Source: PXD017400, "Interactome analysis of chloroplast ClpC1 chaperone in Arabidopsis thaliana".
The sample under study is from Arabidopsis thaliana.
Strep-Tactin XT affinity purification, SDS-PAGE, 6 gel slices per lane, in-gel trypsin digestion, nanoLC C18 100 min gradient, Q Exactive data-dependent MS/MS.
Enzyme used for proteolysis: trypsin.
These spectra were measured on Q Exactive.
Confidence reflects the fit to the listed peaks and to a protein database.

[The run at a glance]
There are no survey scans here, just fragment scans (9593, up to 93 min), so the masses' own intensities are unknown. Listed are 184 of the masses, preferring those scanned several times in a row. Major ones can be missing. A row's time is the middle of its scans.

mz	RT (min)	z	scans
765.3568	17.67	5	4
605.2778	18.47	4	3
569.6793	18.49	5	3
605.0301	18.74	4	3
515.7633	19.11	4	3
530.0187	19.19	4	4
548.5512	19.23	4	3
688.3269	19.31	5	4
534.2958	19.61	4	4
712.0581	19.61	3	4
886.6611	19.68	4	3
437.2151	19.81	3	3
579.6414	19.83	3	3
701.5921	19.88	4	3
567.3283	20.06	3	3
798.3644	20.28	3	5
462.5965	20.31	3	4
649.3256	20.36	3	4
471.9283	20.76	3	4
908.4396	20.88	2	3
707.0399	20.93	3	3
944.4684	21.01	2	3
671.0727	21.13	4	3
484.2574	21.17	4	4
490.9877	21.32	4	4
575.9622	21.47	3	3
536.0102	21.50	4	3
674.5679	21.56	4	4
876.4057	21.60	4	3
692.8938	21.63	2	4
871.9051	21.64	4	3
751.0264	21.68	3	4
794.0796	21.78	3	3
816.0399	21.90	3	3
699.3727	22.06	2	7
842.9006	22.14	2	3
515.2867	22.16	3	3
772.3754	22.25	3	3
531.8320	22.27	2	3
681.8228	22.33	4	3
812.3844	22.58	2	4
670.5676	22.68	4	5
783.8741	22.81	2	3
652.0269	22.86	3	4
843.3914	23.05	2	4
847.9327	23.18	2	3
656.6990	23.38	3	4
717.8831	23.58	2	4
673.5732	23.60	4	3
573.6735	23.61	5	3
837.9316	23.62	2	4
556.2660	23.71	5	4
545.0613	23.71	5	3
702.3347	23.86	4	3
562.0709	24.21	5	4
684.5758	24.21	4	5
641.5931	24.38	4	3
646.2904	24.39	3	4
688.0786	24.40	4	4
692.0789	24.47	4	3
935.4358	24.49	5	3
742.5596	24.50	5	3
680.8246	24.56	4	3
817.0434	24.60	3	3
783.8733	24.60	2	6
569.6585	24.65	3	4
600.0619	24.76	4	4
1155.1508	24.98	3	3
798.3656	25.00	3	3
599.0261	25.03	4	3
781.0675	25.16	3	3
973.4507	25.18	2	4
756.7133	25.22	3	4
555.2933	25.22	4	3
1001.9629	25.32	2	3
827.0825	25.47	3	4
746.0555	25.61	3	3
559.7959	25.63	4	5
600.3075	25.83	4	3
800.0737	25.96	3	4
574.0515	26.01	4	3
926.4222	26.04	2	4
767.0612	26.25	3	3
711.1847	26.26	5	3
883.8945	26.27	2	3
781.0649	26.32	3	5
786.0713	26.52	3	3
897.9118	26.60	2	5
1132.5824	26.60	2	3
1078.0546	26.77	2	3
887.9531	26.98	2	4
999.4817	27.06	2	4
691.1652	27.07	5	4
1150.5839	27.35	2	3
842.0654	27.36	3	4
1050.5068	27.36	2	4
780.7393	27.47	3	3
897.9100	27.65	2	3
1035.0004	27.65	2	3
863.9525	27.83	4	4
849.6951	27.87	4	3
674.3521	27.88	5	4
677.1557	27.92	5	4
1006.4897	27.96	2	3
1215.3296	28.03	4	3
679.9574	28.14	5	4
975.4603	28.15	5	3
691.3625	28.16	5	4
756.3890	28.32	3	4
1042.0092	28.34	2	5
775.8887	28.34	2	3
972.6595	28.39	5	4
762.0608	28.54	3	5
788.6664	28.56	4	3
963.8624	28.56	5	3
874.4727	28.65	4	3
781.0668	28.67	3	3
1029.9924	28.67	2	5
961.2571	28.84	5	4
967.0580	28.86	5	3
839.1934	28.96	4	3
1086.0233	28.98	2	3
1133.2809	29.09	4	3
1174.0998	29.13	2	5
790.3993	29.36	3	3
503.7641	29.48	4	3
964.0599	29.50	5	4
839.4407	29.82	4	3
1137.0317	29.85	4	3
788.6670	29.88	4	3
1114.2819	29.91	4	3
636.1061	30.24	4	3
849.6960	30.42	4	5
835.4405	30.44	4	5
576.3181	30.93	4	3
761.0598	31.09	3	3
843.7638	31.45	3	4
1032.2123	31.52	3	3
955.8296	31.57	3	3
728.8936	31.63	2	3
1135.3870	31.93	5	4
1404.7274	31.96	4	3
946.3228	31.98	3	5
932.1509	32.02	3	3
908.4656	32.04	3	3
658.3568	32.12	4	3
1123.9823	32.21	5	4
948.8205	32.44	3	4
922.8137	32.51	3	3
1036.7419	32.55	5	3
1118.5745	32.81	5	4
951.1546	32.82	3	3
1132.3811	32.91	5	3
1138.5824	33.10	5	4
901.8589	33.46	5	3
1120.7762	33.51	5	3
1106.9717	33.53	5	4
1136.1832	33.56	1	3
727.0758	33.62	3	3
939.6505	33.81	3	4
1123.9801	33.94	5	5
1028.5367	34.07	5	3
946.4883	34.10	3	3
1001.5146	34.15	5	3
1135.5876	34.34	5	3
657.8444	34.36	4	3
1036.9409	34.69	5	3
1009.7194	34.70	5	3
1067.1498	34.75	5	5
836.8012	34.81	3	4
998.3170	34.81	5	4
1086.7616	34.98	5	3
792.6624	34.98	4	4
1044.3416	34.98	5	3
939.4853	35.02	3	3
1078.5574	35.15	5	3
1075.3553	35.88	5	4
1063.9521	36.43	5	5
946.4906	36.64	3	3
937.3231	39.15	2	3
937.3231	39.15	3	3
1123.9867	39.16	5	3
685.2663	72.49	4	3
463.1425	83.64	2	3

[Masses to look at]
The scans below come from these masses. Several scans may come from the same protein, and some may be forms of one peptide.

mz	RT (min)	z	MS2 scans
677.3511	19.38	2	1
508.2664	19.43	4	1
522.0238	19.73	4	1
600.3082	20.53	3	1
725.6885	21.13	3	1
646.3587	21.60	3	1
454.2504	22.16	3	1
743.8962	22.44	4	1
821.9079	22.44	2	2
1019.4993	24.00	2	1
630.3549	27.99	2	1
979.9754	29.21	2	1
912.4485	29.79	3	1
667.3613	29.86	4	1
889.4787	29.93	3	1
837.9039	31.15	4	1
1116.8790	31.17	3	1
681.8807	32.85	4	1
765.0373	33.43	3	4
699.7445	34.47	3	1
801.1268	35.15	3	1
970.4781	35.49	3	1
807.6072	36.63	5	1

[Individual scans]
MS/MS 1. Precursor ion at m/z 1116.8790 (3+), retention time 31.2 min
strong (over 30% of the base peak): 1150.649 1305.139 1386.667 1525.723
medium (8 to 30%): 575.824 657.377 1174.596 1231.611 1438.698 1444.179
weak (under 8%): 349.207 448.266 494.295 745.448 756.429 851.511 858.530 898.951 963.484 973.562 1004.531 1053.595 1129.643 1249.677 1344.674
Ranking: {"NAIYDYFDSNYSNKFEKFEDLSPIVTTK": "90%"}
Peak assignments:
* 349.21 = y3 +TTK
* 745.45 = y7
* 858.53 = y8 +L
* 973.56 = y9 +D
* 1249.68 = y11 +FE
* 1231.61 = y21++
* 1305.14 = y22++ +F
* 1386.67 = y23++ +Y
* 1444.18 = y24++ +D
* 1525.72 = y25++ +Y

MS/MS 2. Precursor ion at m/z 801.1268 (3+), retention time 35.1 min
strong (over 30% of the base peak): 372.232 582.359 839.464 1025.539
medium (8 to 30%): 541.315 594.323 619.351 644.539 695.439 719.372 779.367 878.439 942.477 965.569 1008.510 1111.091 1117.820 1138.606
Ranking: {"TPTQIALNWLVAQGNVIPIPGAK": "90%"}
Peak assignments:
* 582.36 = y6
* 695.44 = y7 +I
* 965.57 = y10 +GNV
* 839.46 = b8
* 1025.54 = b9 +W
* 1138.61 = b10 +L
* 594.32 = b6-H2O
* 1008.51 = b9-NH3

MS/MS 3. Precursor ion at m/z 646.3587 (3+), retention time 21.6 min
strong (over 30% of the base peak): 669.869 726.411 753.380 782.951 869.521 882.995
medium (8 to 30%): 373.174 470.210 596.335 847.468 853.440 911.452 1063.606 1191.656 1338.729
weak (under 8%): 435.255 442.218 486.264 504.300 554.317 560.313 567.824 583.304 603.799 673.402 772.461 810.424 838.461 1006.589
Ranking: {"ATAELLFGAGHPVIKEQR": "99%"}
Peak assignments:
* 560.31 = y4
* 673.40 = y5 +I
* 772.46 = y6 +V
* 869.52 = y7 +P
* 1006.59 = y8 +H
* 1063.61 = y9 +G
* 567.82 = y10++ +A
* 1191.66 = y11 +G
* 596.34 = y11++
* 1338.73 = y12 +F
* 669.87 = y12++
* 726.41 = y13++ +L
* 782.95 = y14++ +L
* 847.47 = y15++ +E
* 883.00 = y16++ +A
* 373.17 = b4
* 486.26 = b5 +L
* 583.30 = b12++
* 838.46 = y15-H2O++

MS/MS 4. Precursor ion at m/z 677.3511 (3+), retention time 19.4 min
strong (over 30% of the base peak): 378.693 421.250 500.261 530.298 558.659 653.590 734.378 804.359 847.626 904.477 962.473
Ranking: {"HRHVPEIEQGLSDVAQSK": "60%"}
Peak assignments:
* 734.38 = y7
* 904.48 = y9 +GL
* 530.30 = b4
* 378.69 = b6++ +PE

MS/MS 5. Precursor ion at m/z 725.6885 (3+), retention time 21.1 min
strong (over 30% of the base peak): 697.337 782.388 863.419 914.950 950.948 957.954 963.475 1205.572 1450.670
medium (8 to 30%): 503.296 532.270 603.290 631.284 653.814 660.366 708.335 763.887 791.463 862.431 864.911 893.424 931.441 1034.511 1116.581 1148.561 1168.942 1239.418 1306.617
Ranking: {"FISTYLGSTGNATSDKEVER": "99%"}
Peak assignments:
* 532.27 = y4
* 660.37 = y5 +K
* 862.43 = y7 +SD
* 963.48 = y8 +T
* 1034.51 = y9 +A
* 1148.56 = y10 +N
* 1205.57 = y11 +G
* 603.29 = y11++
* 1306.62 = y12 +T
* 653.81 = y12++
* 697.34 = y13++ +S
* 1450.67 = y14 +G
* 782.39 = y15++ +L
* 957.95 = y18++ +STY

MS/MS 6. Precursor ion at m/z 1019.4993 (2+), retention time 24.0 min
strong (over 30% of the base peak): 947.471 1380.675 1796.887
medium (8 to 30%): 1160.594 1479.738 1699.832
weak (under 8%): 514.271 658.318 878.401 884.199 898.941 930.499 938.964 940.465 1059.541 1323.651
Ranking: {"GSPPGYVGYTEGGQLTEAVR": "90%"}
Peak assignments:
* 930.50 = y9
* 1059.54 = y10 +E
* 1160.59 = y11 +T
* 1323.65 = y12 +Y
* 1380.68 = y13 +G
* 1479.74 = y14 +V
* 1699.83 = y16 +GY
* 1796.89 = y17 +P
* 898.94 = y17++
* 947.47 = y18++ +P
* 658.32 = b7
* 878.40 = b9 +GY
* 938.96 = y18-NH3++

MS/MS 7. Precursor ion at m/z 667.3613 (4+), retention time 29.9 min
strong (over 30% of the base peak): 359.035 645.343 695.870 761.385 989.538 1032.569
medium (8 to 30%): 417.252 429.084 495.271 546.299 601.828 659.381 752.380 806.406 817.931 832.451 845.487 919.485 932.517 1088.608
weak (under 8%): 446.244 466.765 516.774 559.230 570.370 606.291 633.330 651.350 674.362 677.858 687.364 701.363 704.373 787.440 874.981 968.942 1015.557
Ranking: {"TVDFKNTLLIMTSNVGSSVIEKGGR": "99%"}
Peak assignments:
* 417.25 = y4
* 546.30 = y5 +E
* 659.38 = y6 +I
* 845.49 = y8 +SV
* 932.52 = y9 +S
* 466.77 = y9++
* 989.54 = y10 +G
* 495.27 = y10++
* 1088.61 = y11 +V
* 601.83 = y12++ +N
* 645.34 = y13++ +S
* 695.87 = y14++ +T
* 761.39 = y15++ +M
* 817.93 = y16++ +I
* 806.41 = b7
* 919.49 = b8 +L
* 1032.57 = b9 +L
* 687.36 = y14-NH3++
* 752.38 = y15-H2O++
* 1015.56 = b9-NH3

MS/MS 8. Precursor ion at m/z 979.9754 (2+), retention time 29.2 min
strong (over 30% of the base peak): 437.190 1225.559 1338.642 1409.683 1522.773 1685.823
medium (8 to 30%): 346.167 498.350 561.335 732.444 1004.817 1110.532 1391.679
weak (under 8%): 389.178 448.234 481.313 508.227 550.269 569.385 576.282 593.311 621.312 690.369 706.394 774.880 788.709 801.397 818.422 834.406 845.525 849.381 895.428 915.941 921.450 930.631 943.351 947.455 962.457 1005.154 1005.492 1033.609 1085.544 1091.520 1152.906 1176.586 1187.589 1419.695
Ranking: {"LC[+57.0215]YIALDYEQELETAK": "99%"}
Peak assignments:
* 448.23 = y4
* 561.34 = y5 +L
* 690.37 = y6 +E
* 818.42 = y7 +Q
* 947.46 = y8 +E
* 1110.53 = y9 +Y
* 1225.56 = y10 +D
* 1338.64 = y11 +L
* 1409.68 = y12 +A
* 1522.77 = y13 +I
* 1685.82 = y14 +Y
* 437.19 = b3 +LC[+57.0215]Y
* 550.27 = b4 +I
* 621.31 = b5 +A
* 801.40 = y7-NH3
* 1391.68 = y12-H2O
* 834.41 = y14-H2O++
* 593.31 = a5

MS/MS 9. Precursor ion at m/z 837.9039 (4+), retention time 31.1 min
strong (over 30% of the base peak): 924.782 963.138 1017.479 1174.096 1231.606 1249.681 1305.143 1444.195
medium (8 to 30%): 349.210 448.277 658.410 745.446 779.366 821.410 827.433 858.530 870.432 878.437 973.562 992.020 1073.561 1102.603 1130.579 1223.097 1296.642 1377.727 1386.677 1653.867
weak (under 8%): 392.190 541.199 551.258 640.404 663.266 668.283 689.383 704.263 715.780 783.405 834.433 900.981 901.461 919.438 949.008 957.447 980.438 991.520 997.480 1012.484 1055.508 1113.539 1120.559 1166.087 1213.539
Same neutral mass as scan 1, in a different charge state and at about the same time. The peaks in common include scan 1's y7, y8, y9, y11, y21++, y22++, y23++ and y24++.
Ranking: {"NAIYDYFDSNYSNKFEKFEDLSPIVTTK": "99%"}
Peak assignments:
* 349.21 = y3 +TTK
* 448.28 = y4 +V
* 658.41 = y6 +PI
* 745.45 = y7 +S
* 858.53 = y8 +L
* 973.56 = y9 +D
* 1102.60 = y10 +E
* 1249.68 = y11 +F
* 689.38 = y12++ +K
* 1653.87 = y14 +FE
* 827.43 = y14++
* 992.02 = y17++ +SNK
* 1073.56 = y18++ +Y
* 1130.58 = y19++ +N
* 1174.10 = y20++ +S
* 1231.61 = y21++ +D
* 821.41 = y21+++
* 1305.14 = y22++ +F
* 870.43 = y22+++
* 1386.68 = y23++ +Y
* 924.78 = y23+++
* 1444.20 = y24++ +D
* 963.14 = y24+++
* 1017.48 = y25+++ +Y
* 640.40 = y6-H2O
* 1223.10 = y21-NH3++
* 1296.64 = y22-NH3++

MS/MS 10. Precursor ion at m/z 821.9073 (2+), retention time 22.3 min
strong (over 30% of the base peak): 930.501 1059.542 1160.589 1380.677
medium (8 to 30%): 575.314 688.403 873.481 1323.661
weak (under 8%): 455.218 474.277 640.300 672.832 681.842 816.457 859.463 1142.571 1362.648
Relative to scan 6, this peptide measures about 395.18 Da lighter. Shared peaks include that scan's y9, y10, y11, y12 and y13.
Ranking: {"YVGYTEGGQLTEAVR": "99%"}
Peak assignments:
* 575.31 = y5
* 688.40 = y6 +L
* 816.46 = y7 +Q
* 873.48 = y8 +G
* 930.50 = y9 +G
* 1059.54 = y10 +E
* 1160.59 = y11 +T
* 1323.66 = y12 +Y
* 1380.68 = y13 +G
* 1142.57 = y11-H2O
* 681.84 = y13-H2O++

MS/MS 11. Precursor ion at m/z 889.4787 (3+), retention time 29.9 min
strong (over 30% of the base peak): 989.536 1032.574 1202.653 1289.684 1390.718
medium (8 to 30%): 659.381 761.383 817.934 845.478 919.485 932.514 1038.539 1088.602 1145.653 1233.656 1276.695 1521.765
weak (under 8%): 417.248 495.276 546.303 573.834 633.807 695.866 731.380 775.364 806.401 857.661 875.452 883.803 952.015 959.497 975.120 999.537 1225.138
The same neutral mass as scan 7, in a different charge state and at about the same time. Shared peaks include that scan's y8, y9, y10, y10++, y11, y14++, y15++ and y16++.
Ranking: {"TVDFKNTLLIMTSNVGSSVIEKGGR": "99%"}
Peak assignments:
* 546.30 = y5
* 659.38 = y6 +I
* 845.48 = y8 +SV
* 932.51 = y9 +S
* 989.54 = y10 +G
* 495.28 = y10++
* 1088.60 = y11 +V
* 1202.65 = y12 +N
* 1289.68 = y13 +S
* 1390.72 = y14 +T
* 695.87 = y14++
* 1521.77 = y15 +M
* 761.38 = y15++
* 817.93 = y16++ +I
* 1233.66 = y23++
* 806.40 = b7
* 919.49 = b8 +L
* 1032.57 = b9 +L
* 1145.65 = b10 +I
* 1276.70 = b11 +M
* 1225.14 = y23-NH3++
* 883.80 = precursor-NH3+++

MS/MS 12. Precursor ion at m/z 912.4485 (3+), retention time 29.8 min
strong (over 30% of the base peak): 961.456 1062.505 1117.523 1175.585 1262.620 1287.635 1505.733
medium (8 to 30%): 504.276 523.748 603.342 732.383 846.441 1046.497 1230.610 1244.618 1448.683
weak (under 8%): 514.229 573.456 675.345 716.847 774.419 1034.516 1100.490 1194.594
Ranking: {"NAEQAKEFAGAIGWSLTDNEVSELR": "99%"}
Peak assignments:
* 504.28 = y4
* 603.34 = y5 +V
* 732.38 = y6 +E
* 846.44 = y7 +N
* 961.46 = y8 +D
* 1062.51 = y9 +T
* 1175.59 = y10 +L
* 1262.62 = y11 +S
* 1448.68 = y12 +W
* 1505.73 = y13 +G
* 514.23 = b5
* 1046.50 = b10
* 523.75 = b10++
* 1117.52 = b11 +A
* 1230.61 = b12 +I
* 1287.64 = b13 +G
* 1244.62 = y11-H2O
* 1100.49 = b11-NH3

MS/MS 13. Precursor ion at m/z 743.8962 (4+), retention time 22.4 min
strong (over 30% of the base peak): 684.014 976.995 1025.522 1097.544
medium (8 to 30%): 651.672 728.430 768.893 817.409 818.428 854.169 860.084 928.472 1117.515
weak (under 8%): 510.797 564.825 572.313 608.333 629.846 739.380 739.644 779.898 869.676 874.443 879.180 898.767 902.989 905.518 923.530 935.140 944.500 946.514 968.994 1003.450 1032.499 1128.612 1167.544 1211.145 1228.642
Ranking: {"HTVSKLIGSPPGYVGYTEGGQLTEAVRR": "90%"}
Peak assignments:
* 608.33 = y11++
* 768.89 = y14++ +GYT
* 818.43 = y15++ +V
* 928.47 = y17++ +GY
* 977.00 = y18++ +P
* 651.67 = y18+++
* 1025.52 = y19++ +P
* 684.01 = y19+++
* 1097.54 = y21++ +GS
* 923.53 = b9
* 510.80 = b10++ +P
* 905.52 = b9-H2O
* 739.64 = precursor-NH3++++

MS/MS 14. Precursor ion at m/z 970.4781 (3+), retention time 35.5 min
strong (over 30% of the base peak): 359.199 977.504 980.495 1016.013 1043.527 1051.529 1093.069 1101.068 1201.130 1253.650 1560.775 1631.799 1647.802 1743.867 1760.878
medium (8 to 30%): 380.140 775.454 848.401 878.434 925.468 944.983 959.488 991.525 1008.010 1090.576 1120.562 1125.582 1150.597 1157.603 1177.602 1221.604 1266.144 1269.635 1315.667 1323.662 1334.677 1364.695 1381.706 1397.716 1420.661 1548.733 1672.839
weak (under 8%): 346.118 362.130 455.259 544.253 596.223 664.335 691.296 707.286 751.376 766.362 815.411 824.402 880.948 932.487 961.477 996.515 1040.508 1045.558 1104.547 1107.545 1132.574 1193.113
Ranking: none found

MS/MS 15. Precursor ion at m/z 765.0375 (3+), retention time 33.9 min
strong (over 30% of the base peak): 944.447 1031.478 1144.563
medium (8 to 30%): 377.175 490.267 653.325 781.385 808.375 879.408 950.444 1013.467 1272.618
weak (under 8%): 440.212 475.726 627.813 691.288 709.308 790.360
Ranking: {"YTDESLVAAAQLSYQYISDR": "99%"}
Peak assignments:
* 377.18 = y3 +SDR
* 490.27 = y4 +I
* 653.33 = y5 +Y
* 781.39 = y6 +Q
* 944.45 = y7 +Y
* 1031.48 = y8 +S
* 1144.56 = y9 +L
* 1272.62 = y10 +Q
* 709.31 = b6
* 808.38 = b7 +V
* 879.41 = b8 +A
* 950.44 = b9 +A
* 1013.47 = y8-H2O
* 627.81 = y10-H2O++
* 691.29 = b6-H2O
* 790.36 = b7-H2O

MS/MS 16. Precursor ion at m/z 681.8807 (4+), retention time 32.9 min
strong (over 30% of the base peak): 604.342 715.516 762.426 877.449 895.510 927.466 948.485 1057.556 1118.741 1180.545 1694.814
Ranking: {"LTAFELVHEKIPATLIADSAAAALMK": "60%"}
Peak assignments:
* 604.34 = y6
* 762.43 = y8 +SA
* 877.45 = y9 +D
* 948.49 = y10 +A

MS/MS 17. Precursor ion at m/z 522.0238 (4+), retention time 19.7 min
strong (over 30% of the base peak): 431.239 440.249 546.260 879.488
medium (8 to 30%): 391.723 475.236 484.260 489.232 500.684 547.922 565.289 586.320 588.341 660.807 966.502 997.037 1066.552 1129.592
Ranking: {"NDVVSKDVVYSPGHNLSVR": "90%"}
Peak assignments:
* 588.34 = y5
* 391.72 = y7++ +GH
* 879.49 = y8 +P
* 440.25 = y8++
* 966.50 = y9 +S
* 1129.59 = y10 +Y
* 565.29 = y10++
* 586.32 = y16+++
* 431.24 = y8-H2O++

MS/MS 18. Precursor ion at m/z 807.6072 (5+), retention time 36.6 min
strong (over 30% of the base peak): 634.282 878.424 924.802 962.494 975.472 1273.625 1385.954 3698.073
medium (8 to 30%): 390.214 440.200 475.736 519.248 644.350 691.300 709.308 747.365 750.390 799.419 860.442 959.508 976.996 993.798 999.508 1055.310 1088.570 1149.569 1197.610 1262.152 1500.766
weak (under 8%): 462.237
Ranking: {"YTDESLVAAAQLSYQYISDRFLPDKAIDLIDEAGSR": "90%"}
Peak assignments:
* 390.21 = y4
* 519.25 = y5 +E
* 634.28 = y6 +D
* 747.37 = y7 +I
* 860.44 = y8 +L
* 975.47 = y9 +D
* 1088.57 = y10 +I
* 644.35 = y12++ +KA
* 750.39 = y14++ +PD
* 1197.61 = y21++
* 924.80 = y24+++ +SYQ
* 962.49 = y25+++ +L
* 709.31 = b6
* 691.30 = b6-H2O

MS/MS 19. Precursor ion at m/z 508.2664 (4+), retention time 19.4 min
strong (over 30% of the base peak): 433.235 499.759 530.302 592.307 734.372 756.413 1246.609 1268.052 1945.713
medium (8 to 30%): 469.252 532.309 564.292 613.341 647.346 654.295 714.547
Ranking: {"HRHVPEIEQGLSDVAQSK": "90%"}
Peak assignments:
* 433.24 = y4
* 532.31 = y5 +V
* 647.35 = y6 +D
* 734.37 = y7 +S
* 530.30 = b4
* 499.76 = b8++
* 592.31 = b10++ +QG

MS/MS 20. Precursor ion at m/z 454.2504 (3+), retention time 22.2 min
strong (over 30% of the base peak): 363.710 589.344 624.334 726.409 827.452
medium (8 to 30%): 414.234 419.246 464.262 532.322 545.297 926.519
Ranking: {"ISAYVTHGIFPR": "99%"}
Peak assignments:
* 419.25 = y3 +FPR
* 532.32 = y4 +I
* 589.34 = y5 +G
* 726.41 = y6 +H
* 363.71 = y6++
* 827.45 = y7 +T
* 414.23 = y7++
* 926.52 = y8 +V
* 624.33 = y11++ +SAY
* 545.30 = b10++

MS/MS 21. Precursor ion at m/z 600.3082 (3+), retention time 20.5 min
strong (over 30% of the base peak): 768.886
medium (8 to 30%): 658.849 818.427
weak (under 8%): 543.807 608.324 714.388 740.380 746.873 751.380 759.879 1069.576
Compared with scan 13, this peptide measures about 1173.65 Da lighter. Recurring here: scan 13's y11++, y14++ and y15++.
Ranking: {"YVGYTEGGQLTEAVRR": "90%"}
Peak assignments:
* 543.81 = y10++
* 608.32 = y11++ +E
* 658.85 = y12++ +T
* 740.38 = y13++ +Y
* 768.89 = y14++ +G
* 818.43 = y15++ +V
* 714.39 = y6-NH3
* 1069.58 = y10-NH3
* 759.88 = y14-H2O++

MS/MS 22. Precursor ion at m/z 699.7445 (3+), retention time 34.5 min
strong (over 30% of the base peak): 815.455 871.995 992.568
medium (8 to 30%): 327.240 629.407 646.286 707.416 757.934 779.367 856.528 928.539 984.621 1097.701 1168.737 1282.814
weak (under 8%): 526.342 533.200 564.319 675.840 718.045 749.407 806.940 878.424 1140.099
Ranking: {"LGALLDTMNALKNLGLNVVK": "99%"}
Peak assignments:
* 856.53 = y8
* 984.62 = y9 +K
* 1097.70 = y10 +L
* 1168.74 = y11 +A
* 707.42 = y13++ +MN
* 757.93 = y14++ +T
* 815.46 = y15++ +D
* 872.00 = y16++ +L
* 928.54 = y17++ +L
* 992.57 = y19++ +GA
* 327.24 = y3-H2O
* 806.94 = y15-NH3++

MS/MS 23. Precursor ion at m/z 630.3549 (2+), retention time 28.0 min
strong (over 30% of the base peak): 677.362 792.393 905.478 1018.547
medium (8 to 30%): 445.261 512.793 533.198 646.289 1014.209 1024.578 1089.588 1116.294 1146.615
Ranking: {"LGALLDTMNALK": "99%"}
Peak assignments:
* 677.36 = y6
* 792.39 = y7 +D
* 905.48 = y8 +L
* 1018.55 = y9 +L
* 1089.59 = y10 +A
* 1146.62 = y11 +G

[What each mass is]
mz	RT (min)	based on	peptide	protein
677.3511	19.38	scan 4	HRHVPEIEQGLSDVAQSK (uncertain)	At2g19940, if the peptide is right
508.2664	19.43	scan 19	HRHVPEIEQGLSDVAQSK	At2g19940
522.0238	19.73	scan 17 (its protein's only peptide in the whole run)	NDVVSKDVVYSPGHNLSVR	CXE4 (rests on one peptide)
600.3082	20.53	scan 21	YVGYTEGGQLTEAVRR	CLPC1 (or a close relative)
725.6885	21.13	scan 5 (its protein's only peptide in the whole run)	FISTYLGSTGNATSDKEVER	CK1 (rests on one peptide)
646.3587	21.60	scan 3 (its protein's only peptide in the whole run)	ATAELLFGAGHPVIKEQR	ASP5 (rests on one peptide)
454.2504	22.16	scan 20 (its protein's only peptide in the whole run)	ISAYVTHGIFPR	PRS3 (rests on one peptide)
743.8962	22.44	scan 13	HTVSKLIGSPPGYVGYTEGGQLTEAVRR	CLPC1 (or a close relative)
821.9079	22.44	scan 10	YVGYTEGGQLTEAVR	CLPC1 (or a close relative)
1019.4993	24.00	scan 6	GSPPGYVGYTEGGQLTEAVR	CLPC1 (or a close relative)
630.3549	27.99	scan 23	LGALLDTMNALK	ACR11
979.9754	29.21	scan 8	LC[+57.0215]YIALDYEQELETAK	ACT1
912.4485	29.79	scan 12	NAEQAKEFAGAIGWSLTDNEVSELR	At1g06690
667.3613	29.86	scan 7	TVDFKNTLLIMTSNVGSSVIEKGGR	CLPC1 (or a close relative)
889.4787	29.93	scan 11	TVDFKNTLLIMTSNVGSSVIEKGGR	CLPC1 (or a close relative)
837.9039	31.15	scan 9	NAIYDYFDSNYSNKFEKFEDLSPIVTTK	At3g58140
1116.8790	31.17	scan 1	NAIYDYFDSNYSNKFEKFEDLSPIVTTK	At3g58140
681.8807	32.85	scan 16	LTAFELVHEKIPATLIADSAAAALMK (uncertain)	At2g05830, if the peptide is right
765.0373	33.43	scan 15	YTDESLVAAAQLSYQYISDR	CLPC1
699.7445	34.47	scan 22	LGALLDTMNALKNLGLNVVK	ACR11
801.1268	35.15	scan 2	TPTQIALNWLVAQGNVIPIPGAK	At1g06690
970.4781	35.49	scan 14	not assigned	-
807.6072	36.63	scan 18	YTDESLVAAAQLSYQYISDRFLPDKAIDLIDEAGSR	CLPC1

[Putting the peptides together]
- Scans 2 and 12: 2 peptides of Uncharacterized oxidoreductase At1g06690, chloroplastic (At1g06690, Q94A68). These scans cover residues 313-360 of its 377 residues.
- Scans 6, 7, 10, 11, 13, 15, 18 and 21: 7 peptides of Chaperone protein ClpC1, chloroplastic (CLPC1, Q9FI56). These scans cover residues 460-495, 681-708 and 746-770 of its 929 residues. 5 of the peptides could also come from a close relative.
- Scans 22 and 23: 2 peptides of ACT domain-containing protein ACR11 (ACR11, Q9FZ47). These scans cover residues 107-126 of its 290 residues.